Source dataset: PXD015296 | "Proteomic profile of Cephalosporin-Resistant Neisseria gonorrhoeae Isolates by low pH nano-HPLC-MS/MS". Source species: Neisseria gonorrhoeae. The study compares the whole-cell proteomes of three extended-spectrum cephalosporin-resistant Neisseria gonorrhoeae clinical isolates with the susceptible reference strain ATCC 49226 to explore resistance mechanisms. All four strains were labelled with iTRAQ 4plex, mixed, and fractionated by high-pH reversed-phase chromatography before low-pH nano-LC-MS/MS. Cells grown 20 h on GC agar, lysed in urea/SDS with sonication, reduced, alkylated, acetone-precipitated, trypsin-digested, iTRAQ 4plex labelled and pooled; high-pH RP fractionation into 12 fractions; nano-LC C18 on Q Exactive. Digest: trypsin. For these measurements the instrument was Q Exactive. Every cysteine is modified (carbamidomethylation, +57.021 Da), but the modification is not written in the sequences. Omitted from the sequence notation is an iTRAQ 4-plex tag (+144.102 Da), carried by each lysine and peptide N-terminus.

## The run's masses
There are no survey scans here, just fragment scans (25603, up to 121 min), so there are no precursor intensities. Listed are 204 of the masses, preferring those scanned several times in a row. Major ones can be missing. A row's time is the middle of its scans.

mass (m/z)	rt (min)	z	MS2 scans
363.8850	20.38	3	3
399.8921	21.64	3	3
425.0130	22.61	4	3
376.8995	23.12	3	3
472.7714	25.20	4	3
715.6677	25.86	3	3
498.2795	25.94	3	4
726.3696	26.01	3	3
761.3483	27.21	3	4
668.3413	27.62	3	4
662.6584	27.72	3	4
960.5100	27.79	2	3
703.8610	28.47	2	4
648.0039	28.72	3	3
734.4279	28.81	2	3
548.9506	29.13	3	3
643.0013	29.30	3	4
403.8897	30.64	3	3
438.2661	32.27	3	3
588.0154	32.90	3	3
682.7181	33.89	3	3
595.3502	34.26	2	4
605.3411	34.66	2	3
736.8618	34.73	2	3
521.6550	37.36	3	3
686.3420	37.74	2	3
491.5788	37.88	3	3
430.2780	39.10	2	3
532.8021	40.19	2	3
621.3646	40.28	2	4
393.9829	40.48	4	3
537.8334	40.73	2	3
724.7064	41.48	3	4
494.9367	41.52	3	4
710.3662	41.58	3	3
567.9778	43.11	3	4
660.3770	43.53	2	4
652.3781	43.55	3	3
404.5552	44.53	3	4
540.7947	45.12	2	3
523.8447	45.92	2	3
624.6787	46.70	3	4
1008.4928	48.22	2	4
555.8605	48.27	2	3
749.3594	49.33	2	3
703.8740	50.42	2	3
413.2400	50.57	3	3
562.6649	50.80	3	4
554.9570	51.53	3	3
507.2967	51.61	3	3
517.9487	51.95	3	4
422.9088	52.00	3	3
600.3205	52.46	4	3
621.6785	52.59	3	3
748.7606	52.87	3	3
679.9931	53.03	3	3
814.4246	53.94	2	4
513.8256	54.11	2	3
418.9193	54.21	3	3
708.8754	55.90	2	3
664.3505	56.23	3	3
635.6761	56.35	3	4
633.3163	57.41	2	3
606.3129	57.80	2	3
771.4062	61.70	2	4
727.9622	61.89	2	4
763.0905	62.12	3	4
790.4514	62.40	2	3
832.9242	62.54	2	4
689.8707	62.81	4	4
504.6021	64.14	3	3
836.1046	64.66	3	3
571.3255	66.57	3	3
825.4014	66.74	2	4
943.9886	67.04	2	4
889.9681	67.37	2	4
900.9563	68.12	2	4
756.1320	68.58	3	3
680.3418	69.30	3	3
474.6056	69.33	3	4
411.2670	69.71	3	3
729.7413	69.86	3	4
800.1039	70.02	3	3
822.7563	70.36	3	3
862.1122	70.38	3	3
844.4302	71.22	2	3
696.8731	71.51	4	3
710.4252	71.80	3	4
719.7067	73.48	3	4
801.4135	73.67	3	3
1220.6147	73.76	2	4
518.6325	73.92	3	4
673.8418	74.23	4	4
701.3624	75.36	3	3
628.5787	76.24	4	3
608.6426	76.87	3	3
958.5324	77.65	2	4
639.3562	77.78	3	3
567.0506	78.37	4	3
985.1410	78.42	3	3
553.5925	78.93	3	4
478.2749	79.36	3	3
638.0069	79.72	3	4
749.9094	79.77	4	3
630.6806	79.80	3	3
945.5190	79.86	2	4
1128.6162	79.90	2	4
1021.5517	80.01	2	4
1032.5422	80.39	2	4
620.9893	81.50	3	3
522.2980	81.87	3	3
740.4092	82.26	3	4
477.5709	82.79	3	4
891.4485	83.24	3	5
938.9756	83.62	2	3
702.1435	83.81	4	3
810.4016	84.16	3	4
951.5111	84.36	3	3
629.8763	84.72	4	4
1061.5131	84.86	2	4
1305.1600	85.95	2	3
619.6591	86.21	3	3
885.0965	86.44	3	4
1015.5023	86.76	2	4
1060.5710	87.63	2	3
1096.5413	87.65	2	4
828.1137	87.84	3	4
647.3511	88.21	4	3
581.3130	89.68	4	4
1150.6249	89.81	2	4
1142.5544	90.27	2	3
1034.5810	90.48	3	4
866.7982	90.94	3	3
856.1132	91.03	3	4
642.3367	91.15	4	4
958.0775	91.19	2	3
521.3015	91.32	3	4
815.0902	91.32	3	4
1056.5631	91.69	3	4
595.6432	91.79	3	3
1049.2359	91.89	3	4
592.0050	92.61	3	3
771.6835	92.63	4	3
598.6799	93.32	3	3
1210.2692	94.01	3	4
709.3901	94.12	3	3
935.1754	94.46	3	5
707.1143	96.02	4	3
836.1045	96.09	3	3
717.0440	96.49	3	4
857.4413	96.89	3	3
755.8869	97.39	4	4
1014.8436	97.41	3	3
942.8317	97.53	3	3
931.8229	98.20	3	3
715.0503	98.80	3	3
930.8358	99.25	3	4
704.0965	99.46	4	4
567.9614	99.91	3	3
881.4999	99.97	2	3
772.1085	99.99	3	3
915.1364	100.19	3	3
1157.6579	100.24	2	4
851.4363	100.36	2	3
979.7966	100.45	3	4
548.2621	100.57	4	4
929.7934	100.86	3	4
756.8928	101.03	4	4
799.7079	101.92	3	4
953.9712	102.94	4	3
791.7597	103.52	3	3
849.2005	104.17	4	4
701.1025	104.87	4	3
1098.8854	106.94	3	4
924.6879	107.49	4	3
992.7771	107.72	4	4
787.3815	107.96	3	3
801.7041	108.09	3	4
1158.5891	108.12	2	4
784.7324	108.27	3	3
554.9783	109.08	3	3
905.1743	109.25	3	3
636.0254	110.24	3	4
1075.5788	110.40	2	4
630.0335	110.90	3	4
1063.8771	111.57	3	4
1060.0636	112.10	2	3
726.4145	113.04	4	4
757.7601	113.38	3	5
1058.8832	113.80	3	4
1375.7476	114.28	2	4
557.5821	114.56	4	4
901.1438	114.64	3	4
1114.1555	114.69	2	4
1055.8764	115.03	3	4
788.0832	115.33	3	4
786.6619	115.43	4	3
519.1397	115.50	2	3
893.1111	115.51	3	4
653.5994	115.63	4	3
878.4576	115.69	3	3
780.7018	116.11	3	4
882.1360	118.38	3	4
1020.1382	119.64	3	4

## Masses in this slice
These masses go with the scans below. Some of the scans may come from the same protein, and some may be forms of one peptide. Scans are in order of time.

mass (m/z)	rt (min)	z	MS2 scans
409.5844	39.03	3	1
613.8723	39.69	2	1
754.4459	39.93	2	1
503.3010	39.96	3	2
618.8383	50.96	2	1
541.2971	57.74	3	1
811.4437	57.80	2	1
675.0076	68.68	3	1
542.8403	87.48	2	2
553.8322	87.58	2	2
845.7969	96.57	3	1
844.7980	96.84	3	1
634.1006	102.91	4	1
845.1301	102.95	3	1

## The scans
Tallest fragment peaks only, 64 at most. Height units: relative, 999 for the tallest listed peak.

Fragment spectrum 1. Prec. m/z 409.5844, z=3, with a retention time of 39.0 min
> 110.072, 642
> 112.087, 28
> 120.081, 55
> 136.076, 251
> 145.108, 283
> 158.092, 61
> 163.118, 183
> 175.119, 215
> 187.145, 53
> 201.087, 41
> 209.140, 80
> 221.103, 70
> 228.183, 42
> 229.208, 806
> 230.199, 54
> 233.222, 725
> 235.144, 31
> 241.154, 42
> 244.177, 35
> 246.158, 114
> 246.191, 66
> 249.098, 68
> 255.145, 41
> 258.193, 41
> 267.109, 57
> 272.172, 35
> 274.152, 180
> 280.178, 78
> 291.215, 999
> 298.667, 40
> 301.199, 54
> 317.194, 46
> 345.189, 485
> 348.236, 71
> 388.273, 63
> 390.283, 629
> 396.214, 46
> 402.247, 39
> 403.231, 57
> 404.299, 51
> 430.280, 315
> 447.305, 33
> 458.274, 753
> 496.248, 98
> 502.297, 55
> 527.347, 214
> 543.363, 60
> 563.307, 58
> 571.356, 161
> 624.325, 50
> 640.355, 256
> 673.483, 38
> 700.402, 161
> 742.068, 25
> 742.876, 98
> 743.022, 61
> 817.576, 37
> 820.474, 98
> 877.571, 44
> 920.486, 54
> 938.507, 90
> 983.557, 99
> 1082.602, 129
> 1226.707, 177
Hits:
#1 EALLEHVK 0.99
Marked peaks:
291.22,y1
458.27,b3
110.07,immonium H
390.28,y2
345.19,b2
430.28,a3
145.11,cleaved tag
527.35,y3
274.15,b1
700.40,b5
571.36,b4
246.16,a1
249.10,int EH-H2O
543.36,a4
267.11,int EH
317.19,a2

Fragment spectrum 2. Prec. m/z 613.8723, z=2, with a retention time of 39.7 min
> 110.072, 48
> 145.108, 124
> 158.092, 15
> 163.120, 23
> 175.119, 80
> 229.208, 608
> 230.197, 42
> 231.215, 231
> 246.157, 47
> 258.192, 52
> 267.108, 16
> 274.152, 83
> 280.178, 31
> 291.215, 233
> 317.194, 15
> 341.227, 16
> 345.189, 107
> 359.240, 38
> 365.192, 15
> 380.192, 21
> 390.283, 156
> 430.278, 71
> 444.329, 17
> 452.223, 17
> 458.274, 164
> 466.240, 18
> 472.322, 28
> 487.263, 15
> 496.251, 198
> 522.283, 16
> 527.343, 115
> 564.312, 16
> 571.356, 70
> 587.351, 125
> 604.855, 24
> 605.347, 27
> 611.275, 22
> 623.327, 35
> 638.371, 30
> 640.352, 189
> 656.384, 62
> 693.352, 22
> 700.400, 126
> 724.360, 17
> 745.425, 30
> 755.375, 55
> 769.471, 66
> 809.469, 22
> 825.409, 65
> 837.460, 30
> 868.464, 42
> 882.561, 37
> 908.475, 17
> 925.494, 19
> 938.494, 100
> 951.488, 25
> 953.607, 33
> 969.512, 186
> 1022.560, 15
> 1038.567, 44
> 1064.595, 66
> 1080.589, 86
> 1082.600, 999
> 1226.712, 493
The same neutral mass as scan 1, in a different charge state. Shared peaks include that scan's b1, b2, b3, b4, b5, y1, y2 and y3.
Hits:
#1 EALLEHVK 0.99
Marked peaks:
291.22,y1
458.27,b3
390.28,y2
700.40,b5
145.11,cleaved tag
527.34,y3
345.19,b2
274.15,b1
430.28,a3
571.36,b4
769.47,y5
656.38,y4
110.07,immonium H
246.16,a1
882.56,y6
837.46,b6
638.37,y4-H2O
809.47,a6
380.19,int LEH
317.19,a2

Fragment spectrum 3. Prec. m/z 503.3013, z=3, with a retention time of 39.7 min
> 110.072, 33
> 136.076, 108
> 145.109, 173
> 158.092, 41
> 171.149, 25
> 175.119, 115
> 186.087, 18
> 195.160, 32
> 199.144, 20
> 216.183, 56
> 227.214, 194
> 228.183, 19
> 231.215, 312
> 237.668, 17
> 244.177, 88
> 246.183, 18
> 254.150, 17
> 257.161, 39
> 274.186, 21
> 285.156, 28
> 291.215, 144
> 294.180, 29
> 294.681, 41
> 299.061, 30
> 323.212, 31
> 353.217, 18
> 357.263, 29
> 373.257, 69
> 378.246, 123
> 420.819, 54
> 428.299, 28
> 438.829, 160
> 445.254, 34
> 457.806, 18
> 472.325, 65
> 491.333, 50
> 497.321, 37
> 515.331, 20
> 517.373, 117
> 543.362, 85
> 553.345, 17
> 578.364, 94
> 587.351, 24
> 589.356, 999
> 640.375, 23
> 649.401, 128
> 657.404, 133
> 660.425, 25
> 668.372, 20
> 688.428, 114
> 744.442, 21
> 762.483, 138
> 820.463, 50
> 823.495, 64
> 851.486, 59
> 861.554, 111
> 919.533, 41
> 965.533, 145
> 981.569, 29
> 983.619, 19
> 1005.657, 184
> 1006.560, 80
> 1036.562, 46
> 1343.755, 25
Hits:
#1 KGDVYNAVVVR 0.99
Marked peaks:
589.36,b3
145.11,cleaved tag
965.53,b6
657.40,y6
175.12,y1
688.43,b4
136.08,immonium Y
543.36,y5
373.26,y3
472.33,y4
823.50,a5
851.49,b5
820.46,y7
1036.56,b7
919.53,y8
158.09,y1-NH3
257.16,y2-NH3
285.16,int NAV
660.43,a4
171.15,int VV-CO
640.38,y6-NH3
274.19,y2
199.14,int VV
186.09,int NA
237.67,b2^2
Probable co-eluting peptide: VIASLSK/2 at m/z 503.33, with y1 291.22, b2 357.26, y2 378.25, b3 428.30, y3 491.33, b4 515.33, y4 578.36, y5 649.40, y6 762.48

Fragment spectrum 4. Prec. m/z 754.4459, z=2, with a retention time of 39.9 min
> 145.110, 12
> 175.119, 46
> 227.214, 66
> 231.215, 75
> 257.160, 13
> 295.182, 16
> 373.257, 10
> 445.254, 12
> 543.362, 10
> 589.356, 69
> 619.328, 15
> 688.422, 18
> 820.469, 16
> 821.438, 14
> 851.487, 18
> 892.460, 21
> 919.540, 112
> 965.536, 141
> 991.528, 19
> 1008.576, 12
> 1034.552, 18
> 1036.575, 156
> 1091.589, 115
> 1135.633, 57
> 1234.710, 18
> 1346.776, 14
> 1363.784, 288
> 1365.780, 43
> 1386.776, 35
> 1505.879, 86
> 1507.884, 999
The same neutral mass as scan 3, in a different charge state and at about the same time. The peaks in common include scan 3's b5, b6, b7, y1, y3, y5, y7 and y8.
Hits:
#1 KGDVYNAVVVR 0.99
Marked peaks:
1507.88,p
1036.58,b7
965.54,b6
1091.59,y10
919.54,y8
589.36,b3
1135.63,b8
175.12,y1
1034.55,y9
1234.71,b9
851.49,b5
688.42,b4
820.47,y7
257.16,y2-NH3
1008.58,a7
145.11,cleaved tag
373.26,y3
543.36,y5

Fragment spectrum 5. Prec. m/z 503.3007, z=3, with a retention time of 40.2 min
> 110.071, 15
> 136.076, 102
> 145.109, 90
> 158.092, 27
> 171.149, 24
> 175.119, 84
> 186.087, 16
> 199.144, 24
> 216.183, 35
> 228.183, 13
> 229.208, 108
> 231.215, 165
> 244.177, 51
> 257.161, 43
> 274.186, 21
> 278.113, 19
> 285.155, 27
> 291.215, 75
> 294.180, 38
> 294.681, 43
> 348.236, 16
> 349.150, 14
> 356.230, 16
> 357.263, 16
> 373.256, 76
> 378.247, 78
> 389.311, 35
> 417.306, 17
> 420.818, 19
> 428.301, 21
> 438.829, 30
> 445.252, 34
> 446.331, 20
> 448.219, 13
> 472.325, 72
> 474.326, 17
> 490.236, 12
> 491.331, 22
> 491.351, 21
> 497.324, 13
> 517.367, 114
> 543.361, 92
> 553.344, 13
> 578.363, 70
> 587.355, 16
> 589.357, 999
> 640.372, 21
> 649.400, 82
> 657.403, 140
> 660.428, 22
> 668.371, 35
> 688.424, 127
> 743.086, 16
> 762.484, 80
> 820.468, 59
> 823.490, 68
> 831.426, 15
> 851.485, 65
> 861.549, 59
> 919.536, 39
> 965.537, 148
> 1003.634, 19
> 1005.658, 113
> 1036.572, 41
Same precursor as scan 3. Recurring here: that scan's y1, y2, y3, y4, y5, y6, y7 and y8.
Hits:
#1 KGDVYNAVVVR 0.99
Marked peaks:
589.36,b3
965.54,b6
657.40,y6
688.42,b4
136.08,immonium Y
543.36,y5
145.11,cleaved tag
175.12,y1
373.26,y3
472.33,y4
823.49,a5
851.49,b5
820.47,y7
257.16,y2-NH3
1036.57,b7
919.54,y8
389.31,a1
285.16,int NAV
158.09,y1-NH3
171.15,int VV-CO
199.14,int VV
660.43,a4
640.37,y6-NH3
274.19,y2
446.33,a2
278.11,int YN
417.31,b1
474.33,b2
186.09,int NA
356.23,y3-NH3
349.15,int YNA
448.22,int VYNA
Probable co-eluting peptide: VIASLSK/2 at m/z 503.33, with y1 291.22, b2 357.26, y2 378.25, b3 428.30, y3 491.33, y4 578.36, y5 649.40, y6 762.48

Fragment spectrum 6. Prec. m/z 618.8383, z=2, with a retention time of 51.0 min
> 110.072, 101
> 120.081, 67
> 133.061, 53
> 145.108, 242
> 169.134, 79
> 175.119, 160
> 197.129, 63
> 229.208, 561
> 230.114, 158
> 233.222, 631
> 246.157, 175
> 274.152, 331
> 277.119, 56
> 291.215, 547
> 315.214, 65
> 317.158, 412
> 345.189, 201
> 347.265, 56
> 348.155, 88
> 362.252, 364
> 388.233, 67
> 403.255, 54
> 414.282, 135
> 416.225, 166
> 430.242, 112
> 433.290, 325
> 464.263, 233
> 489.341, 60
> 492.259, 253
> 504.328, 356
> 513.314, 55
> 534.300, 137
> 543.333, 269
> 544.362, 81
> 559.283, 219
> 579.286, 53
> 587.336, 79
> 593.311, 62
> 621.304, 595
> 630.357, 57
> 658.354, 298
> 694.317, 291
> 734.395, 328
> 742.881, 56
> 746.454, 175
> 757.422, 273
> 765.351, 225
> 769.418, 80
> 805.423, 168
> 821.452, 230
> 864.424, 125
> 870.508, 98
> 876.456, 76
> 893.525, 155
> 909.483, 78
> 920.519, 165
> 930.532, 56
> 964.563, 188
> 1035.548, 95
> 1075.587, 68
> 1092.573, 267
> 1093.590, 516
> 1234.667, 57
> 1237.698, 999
Relative to scan 4, the neutral mass is about 271.22 Da lighter. The peaks in common include that scan's y1. Shifted by that mass: that scan's b6 to 694.32 (b5 here), b7 to 765.35 (b6 here), b8 to 864.42 (b7 here).
Hits:
#1 GDVYN[Deamidated]AVVVR 0.99
Marked peaks:
317.16,b2
694.32,b5
145.11,cleaved tag
821.45,y7
765.35,b6
416.23,b3
920.52,y8
175.12,y1
864.42,b7
1035.55,y9
388.23,a3
579.29,b4

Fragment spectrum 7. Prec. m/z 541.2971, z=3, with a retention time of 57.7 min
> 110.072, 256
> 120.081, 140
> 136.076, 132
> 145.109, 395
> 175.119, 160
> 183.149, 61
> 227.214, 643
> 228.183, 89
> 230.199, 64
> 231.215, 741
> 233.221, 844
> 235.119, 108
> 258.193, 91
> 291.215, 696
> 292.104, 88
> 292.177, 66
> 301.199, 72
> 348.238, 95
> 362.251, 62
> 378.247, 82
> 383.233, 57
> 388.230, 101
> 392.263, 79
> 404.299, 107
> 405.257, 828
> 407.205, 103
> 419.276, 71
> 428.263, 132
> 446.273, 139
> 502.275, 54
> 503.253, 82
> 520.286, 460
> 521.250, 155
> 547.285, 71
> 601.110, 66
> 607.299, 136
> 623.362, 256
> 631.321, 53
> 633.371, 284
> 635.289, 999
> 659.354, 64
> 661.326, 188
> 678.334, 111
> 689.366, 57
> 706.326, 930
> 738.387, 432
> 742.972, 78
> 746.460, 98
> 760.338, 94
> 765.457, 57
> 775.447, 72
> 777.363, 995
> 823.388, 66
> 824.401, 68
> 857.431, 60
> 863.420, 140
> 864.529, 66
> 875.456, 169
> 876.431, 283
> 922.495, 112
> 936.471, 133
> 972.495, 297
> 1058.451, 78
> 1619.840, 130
Hits:
#1 FDNNAAVLLN[Deamidated]NK 0.99
Marked peaks:
635.29,b4
777.36,b6
706.33,b5
405.26,y2
291.22,y1
520.29,y3
145.11,cleaved tag
972.50,b8-NH3
633.37,y4
876.43,b7
521.25,b3
120.08,immonium F
607.30,a4
678.33,a5
407.21,b2
388.23,y2-NH3
746.46,y5
760.34,b6-NH3
503.25,y3-NH3
292.18,b1
502.28,y3-H2O

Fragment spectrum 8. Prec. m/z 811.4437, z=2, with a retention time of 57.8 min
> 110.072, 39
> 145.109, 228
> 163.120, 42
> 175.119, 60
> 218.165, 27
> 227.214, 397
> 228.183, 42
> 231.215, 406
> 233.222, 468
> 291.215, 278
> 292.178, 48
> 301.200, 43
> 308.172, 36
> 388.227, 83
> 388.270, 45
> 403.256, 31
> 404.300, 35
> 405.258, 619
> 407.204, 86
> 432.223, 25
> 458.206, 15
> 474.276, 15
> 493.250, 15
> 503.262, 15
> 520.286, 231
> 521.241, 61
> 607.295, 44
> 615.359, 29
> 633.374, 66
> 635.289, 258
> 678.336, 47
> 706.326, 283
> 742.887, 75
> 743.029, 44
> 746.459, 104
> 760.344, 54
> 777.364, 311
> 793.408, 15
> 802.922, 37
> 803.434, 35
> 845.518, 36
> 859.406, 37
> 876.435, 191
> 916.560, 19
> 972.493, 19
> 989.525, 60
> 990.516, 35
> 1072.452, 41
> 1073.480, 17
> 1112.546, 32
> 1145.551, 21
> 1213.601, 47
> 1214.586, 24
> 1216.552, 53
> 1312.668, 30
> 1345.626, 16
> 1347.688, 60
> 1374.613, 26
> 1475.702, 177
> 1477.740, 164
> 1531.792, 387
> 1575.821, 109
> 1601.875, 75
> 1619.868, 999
Same neutral mass as scan 7, at another charge and at about the same time. The peaks in common include scan 7's b5, b6, b7, y1, y2, y3, y4 and y5.
Hits:
#1 FDNNAAVLLN[Deamidated]NK 0.99
Marked peaks:
405.26,y2
777.36,b6
706.33,b5
291.22,y1
635.29,b4
520.29,y3
145.11,cleaved tag
876.44,b7
746.46,y5
407.20,b2
388.23,y2-NH3
633.37,y4
521.24,b3
989.53,b8
760.34,b6-NH3
292.18,b1
678.34,a5
607.30,a4
802.92,p-NH3^2
859.41,b7-NH3
845.52,y6
615.36,y4-H2O
972.49,b8-NH3
916.56,y7
503.26,y3-NH3
493.25,a3

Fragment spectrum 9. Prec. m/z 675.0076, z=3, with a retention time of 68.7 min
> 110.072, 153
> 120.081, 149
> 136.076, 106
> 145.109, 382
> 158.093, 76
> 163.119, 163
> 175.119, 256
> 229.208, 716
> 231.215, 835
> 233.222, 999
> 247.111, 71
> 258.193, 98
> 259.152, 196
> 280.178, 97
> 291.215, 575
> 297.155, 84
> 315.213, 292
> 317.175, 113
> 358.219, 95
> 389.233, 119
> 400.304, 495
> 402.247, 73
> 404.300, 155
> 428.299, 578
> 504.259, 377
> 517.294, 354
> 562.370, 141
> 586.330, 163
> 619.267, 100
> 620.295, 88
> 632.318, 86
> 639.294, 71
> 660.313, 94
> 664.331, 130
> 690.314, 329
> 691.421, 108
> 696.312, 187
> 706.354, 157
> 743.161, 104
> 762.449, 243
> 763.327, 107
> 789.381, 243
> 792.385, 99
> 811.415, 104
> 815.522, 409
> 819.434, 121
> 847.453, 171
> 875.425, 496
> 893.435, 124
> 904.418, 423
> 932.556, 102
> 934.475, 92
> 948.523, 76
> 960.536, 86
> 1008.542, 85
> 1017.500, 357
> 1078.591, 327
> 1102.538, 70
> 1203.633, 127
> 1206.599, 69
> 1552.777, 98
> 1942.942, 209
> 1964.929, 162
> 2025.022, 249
Hits:
#1 MIQM[Oxidation]QTILDVADNSGAR 0.99
Marked peaks:
875.43,b6-H2O
904.42,y9
145.11,cleaved tag
504.26,y5
1017.50,y10
517.29,b3
690.31,y7
175.12,y1
789.38,y8
664.33,b4
893.44,b6
389.23,b2
792.39,b5
158.09,y1-NH3

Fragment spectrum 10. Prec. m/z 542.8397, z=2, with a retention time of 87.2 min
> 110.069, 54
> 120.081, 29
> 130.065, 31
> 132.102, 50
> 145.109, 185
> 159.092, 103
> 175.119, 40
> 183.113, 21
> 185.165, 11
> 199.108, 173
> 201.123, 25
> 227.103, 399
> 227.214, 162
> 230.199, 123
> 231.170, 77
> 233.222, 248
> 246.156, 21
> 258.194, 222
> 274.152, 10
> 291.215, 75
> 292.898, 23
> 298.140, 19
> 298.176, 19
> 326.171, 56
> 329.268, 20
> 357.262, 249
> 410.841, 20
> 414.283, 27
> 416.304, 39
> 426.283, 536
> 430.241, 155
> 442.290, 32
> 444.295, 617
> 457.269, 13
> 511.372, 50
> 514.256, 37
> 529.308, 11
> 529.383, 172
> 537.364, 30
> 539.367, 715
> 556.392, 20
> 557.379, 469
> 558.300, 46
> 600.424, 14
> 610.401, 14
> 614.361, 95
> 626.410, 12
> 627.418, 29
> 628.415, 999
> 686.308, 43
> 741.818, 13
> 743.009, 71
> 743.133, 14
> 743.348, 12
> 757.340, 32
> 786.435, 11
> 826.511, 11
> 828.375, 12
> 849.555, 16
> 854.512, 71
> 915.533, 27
Hits:
#1 IVSLAPEVL 0.99
Marked peaks:
628.42,b5
539.37,b4-H2O
444.30,b3
426.28,b3-H2O
557.38,b4
227.10,int PE
357.26,b2
258.19,b1
145.11,cleaved tag
199.11,int PE-CO
529.38,a4
230.20,a1
231.17,y2
854.51,b7
326.17,int PEV
132.10,y1
416.30,a3
201.12,int SL
183.11,int SL-H2O
329.27,a2
298.14,int APE
610.40,b5-H2O
600.42,a5
457.27,y4
826.51,a7

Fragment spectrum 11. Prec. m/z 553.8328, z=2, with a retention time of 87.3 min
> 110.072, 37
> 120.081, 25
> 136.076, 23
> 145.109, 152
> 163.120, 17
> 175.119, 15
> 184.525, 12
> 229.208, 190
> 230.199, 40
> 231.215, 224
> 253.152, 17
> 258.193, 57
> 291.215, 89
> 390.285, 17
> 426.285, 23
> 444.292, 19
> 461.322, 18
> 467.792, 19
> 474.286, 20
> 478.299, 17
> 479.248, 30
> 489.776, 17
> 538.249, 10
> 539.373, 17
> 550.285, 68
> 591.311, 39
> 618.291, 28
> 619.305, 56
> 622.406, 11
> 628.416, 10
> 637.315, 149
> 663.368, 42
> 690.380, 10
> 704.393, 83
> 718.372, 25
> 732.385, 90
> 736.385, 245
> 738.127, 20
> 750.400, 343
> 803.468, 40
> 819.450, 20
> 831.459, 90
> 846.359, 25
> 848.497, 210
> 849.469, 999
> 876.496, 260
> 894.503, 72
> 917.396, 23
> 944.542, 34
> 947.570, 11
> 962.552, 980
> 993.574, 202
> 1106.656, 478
Compared with scan 10, the neutral mass is about 21.99 Da heavier. The peaks in common include scan 10's b1, b3 and b5. Shifted by that mass: scan 10's b7 to 876.50, y4 to 479.25.
Hits:
#1 IVSLAPEVL with a sodium ion in place of a proton (+21.982 Da); the site is not settled 0.90
Marked peaks:
849.47,y8
1106.66,p
750.40,y7
876.50,b7
848.50,a7
145.11,cleaved tag
732.39,y7-H2O
831.46,y8-H2O
550.29,y5
258.19,b1
663.37,y6
230.20,a1
479.25,y4
426.29,b3-H2O
444.29,b3
539.37,b4-H2O
628.42,b5

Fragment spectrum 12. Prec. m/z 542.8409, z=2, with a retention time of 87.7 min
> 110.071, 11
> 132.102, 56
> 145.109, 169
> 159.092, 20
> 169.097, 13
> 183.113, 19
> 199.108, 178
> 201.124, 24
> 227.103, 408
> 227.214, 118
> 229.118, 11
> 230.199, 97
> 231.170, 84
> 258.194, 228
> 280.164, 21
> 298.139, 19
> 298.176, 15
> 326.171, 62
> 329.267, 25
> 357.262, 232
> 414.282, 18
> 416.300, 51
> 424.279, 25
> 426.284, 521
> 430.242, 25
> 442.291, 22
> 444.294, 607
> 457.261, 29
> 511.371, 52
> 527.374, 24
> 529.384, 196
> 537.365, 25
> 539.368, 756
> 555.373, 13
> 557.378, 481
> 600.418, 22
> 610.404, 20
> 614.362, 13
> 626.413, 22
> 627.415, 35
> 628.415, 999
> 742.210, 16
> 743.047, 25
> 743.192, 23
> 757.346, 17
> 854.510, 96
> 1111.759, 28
Same precursor as scan 10. The peaks in common include scan 10's b1, b2, b3, b4, b5, b7, y1 and y2.
Hits:
#1 IVSLAPEVL 0.99
Marked peaks:
628.42,b5
539.37,b4-H2O
444.29,b3
426.28,b3-H2O
557.38,b4
227.10,int PE
357.26,b2
258.19,b1
529.38,a4
199.11,int PE-CO
145.11,cleaved tag
230.20,a1
854.51,b7
231.17,y2
326.17,int PEV
132.10,y1
416.30,a3
329.27,a2
201.12,int SL
600.42,a5
610.40,b5-H2O
183.11,int SL-H2O
298.14,int APE
169.10,int AP
229.12,int EV

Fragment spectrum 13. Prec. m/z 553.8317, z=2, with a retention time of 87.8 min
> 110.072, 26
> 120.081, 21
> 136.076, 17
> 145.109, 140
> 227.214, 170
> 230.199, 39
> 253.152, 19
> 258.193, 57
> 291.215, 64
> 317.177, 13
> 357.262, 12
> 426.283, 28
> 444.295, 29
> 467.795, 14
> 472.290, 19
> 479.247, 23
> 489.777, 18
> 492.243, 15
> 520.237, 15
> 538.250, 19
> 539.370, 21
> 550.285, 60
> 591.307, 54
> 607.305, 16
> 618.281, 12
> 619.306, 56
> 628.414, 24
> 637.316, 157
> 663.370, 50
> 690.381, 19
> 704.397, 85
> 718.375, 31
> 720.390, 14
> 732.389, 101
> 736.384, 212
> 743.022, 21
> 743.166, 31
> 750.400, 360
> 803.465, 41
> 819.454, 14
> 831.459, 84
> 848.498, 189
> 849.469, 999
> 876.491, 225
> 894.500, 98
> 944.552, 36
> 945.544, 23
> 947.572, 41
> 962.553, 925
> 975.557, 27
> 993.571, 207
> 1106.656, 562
The same precursor as scan 11. Shared peaks include that scan's b3, b5, b7, y4, y5, y6, y7 and y8.
Hits:
#1 IVSLAPEVL with a sodium ion in place of a proton (+21.982 Da) (unlocalised) 0.90
Marked peaks:
849.47,y8
1106.66,p
750.40,y7
876.49,b7
848.50,a7
145.11,cleaved tag
732.39,y7-H2O
831.46,y8-H2O
550.29,y5
258.19,b1
663.37,y6
947.57,a8
230.20,a1
444.30,b3
426.28,b3-H2O
975.56,b8
628.41,b5
479.25,y4
539.37,b4-H2O
357.26,b2

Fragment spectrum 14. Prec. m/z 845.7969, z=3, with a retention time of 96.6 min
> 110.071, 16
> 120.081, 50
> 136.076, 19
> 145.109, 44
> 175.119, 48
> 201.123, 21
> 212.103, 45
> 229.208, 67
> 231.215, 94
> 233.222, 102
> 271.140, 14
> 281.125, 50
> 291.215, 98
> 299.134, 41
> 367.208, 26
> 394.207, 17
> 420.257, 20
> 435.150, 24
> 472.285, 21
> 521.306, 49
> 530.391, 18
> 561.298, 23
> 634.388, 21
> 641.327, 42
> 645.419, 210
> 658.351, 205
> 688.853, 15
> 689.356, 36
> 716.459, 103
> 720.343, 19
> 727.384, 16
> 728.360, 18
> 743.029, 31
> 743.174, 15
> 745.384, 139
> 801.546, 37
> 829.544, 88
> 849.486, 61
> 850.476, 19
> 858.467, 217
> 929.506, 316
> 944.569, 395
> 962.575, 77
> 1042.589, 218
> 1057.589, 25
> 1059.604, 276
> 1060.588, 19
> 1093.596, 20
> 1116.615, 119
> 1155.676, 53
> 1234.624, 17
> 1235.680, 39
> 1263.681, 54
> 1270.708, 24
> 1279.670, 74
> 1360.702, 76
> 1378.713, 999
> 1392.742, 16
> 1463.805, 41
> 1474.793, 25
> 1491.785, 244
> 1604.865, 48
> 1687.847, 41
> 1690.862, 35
Hits:
#1 LKDALDN[Deamidated]GFDILALSPGISER with an M+2 precursor 0.90
Marked peaks:
1378.71,b10
944.57,b6
929.51,y9
1059.60,b7
1491.79,b11
1042.59,y10
858.47,y8
645.42,b3
658.35,y6
745.38,y7
1116.62,b8
716.46,b4
829.54,b5
1360.70,b10-H2O
1263.68,b9
1155.68,y11
120.08,immonium F
1604.87,b12
175.12,y1
145.11,cleaved tag
641.33,y6-NH3
1463.81,a11
801.55,a5
1474.79,y14
1270.71,y12
435.15,int DN[Deamidated]GF
561.30,y5
201.12,int LS
530.39,b2
728.36,y7-NH3
727.38,y7-H2O

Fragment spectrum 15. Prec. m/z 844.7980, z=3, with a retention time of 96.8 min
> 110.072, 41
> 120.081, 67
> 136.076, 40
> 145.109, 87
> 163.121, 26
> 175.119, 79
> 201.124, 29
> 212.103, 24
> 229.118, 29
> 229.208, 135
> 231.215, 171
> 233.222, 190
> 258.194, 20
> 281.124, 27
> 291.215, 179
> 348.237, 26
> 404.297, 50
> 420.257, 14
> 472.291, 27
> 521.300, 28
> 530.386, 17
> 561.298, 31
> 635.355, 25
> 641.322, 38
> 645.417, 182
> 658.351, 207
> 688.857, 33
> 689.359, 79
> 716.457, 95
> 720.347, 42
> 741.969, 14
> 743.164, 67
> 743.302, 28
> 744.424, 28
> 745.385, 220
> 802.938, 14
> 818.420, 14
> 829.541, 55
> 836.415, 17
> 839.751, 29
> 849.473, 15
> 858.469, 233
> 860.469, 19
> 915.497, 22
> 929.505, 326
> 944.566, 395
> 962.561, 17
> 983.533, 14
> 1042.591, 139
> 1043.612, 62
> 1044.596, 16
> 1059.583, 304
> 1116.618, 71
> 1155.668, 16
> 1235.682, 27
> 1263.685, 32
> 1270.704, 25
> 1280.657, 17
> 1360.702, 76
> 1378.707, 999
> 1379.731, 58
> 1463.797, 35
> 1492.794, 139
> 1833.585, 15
Hits:
#1 LKDALDNGFDILALSPGISER 0.99
Marked peaks:
944.57,b6
929.51,y9
858.47,y8
745.39,y7
658.35,y6
645.42,b3
1042.59,y10
716.46,b4
145.11,cleaved tag
689.36,b10^2
175.12,y1
1360.70,b10-NH3
120.08,immonium F
829.54,b5
641.32,y6-NH3
561.30,y5
201.12,int LS
229.12,int LD
521.30,b7-NH3^2
1270.70,y12
258.19,b1
530.39,b2
1155.67,y11

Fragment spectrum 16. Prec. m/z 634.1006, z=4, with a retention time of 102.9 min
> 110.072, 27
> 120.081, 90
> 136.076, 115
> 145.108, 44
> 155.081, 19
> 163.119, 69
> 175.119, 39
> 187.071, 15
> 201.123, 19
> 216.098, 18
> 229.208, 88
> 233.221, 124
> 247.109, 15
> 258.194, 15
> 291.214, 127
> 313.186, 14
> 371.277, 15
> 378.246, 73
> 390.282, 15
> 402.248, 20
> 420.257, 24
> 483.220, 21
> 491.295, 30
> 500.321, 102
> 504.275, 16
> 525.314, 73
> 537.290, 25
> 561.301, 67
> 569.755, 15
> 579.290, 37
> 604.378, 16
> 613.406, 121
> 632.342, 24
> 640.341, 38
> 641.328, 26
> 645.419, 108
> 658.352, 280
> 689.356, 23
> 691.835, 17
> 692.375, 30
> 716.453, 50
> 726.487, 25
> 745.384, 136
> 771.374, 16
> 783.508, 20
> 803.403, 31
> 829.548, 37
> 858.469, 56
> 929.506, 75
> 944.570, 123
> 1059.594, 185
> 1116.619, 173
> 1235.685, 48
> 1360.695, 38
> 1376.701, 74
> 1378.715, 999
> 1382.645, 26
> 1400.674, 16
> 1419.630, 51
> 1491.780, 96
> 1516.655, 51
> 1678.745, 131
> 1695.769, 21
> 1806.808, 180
Relative to scan 15, this peptide measures about 1.00 Da heavier. The peaks in common include that scan's b5, b6, y1, y5, y6, y7, y8 and y9.
Hits:
#1 LKDALDN[Deamidated]GFDILALSPGISER 0.98
Marked peaks:
1378.72,b10
658.35,y6
1059.59,b7
1116.62,b8
745.38,y7
944.57,b6
645.42,b3
1491.78,b11
120.08,immonium F
929.51,y9
561.30,y5
858.47,y8
716.45,b4
145.11,cleaved tag
175.12,y1
640.34,y6-H2O
1360.70,b10-H2O
829.55,b5
641.33,y6-NH3
632.34,b9^2
155.08,int PG
201.12,int LS
504.28,y4
187.07,int DA
258.19,b1

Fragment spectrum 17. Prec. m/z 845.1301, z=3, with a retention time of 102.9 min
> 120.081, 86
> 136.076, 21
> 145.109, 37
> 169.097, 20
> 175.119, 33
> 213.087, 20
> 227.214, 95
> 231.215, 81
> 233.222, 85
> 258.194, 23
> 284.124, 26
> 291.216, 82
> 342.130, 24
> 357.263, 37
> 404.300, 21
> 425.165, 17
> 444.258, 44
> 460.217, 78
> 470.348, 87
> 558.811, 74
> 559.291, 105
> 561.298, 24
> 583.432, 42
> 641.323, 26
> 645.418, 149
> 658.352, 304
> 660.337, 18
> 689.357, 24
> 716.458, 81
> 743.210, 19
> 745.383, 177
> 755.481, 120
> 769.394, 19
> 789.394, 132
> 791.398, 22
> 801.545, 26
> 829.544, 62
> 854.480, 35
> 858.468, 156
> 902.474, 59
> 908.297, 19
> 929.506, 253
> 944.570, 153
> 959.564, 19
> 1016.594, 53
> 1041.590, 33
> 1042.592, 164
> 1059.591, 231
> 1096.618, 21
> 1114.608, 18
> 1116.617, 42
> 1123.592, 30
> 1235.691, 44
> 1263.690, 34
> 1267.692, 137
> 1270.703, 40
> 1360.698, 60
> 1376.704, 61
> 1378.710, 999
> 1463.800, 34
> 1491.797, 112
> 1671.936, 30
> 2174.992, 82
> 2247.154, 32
Same neutral mass as scan 16, in a different charge state and at about the same time. Shared peaks include scan 16's b10, b11, y1, y5, y6, y7, y8 and y9.
Hits:
#1 LKDALDN[Deamidated]GFDILALSPGISER 0.99
Marked peaks:
1378.71,b10
658.35,y6
929.51,y9
1059.59,b7
745.38,y7
1042.59,y10
858.47,y8
944.57,b6
645.42,b3
1491.80,b11
120.08,immonium F
716.46,b4
558.81,b8^2
829.54,b5
1360.70,b10-H2O
1235.69,a9
1116.62,b8
1270.70,y12
145.11,cleaved tag
1263.69,b9
1463.80,a11
175.12,y1
1041.59,b7-H2O
801.55,a5
641.32,y6-NH3
561.30,y5
258.19,b1

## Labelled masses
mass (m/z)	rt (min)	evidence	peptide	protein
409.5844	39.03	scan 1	EALLEHVK	murD
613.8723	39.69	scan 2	EALLEHVK	murD
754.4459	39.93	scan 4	KGDVYNAVVVR	rplN
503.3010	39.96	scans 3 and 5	KGDVYNAVVVR	rplN
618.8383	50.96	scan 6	GDVYN[Deamidated]AVVVR	rplN
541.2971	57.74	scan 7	FDNNAAVLLN[Deamidated]NK	rplN
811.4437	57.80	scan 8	FDNNAAVLLN[Deamidated]NK	rplN
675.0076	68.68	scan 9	MIQM[Oxidation]QTILDVADNSGAR	rplN
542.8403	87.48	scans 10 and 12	IVSLAPEVL	rplN
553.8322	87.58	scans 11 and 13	IVSLAPEVL plus a sodium ion in place of a proton (+21.982 Da), site not determined	rplN
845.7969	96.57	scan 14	LKDALDN[Deamidated]GFDILALSPGISER with an M+2 precursor	murD
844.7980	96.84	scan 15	LKDALDNGFDILALSPGISER	murD
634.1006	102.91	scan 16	LKDALDN[Deamidated]GFDILALSPGISER	murD
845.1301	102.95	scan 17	LKDALDN[Deamidated]GFDILALSPGISER	murD

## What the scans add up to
- Scans 1, 2, 14, 15, 16 and 17: 2 peptides of UDP-N-acetylmuramoylalanine--D-glutamate ligase (murD, Q5F6L6). These scans cover residues 60-80 and 295-302 of its 445 residues.
- Scans 3, 4, 5, 6, 7, 8, 9, 10, 11, 12 and 13: 5 peptides of Large ribosomal subunit protein uL14 (rplN, Q5F5T7). These scans cover residues 1-17, 54-64, 79-90 and 114-122 of its 122 residues.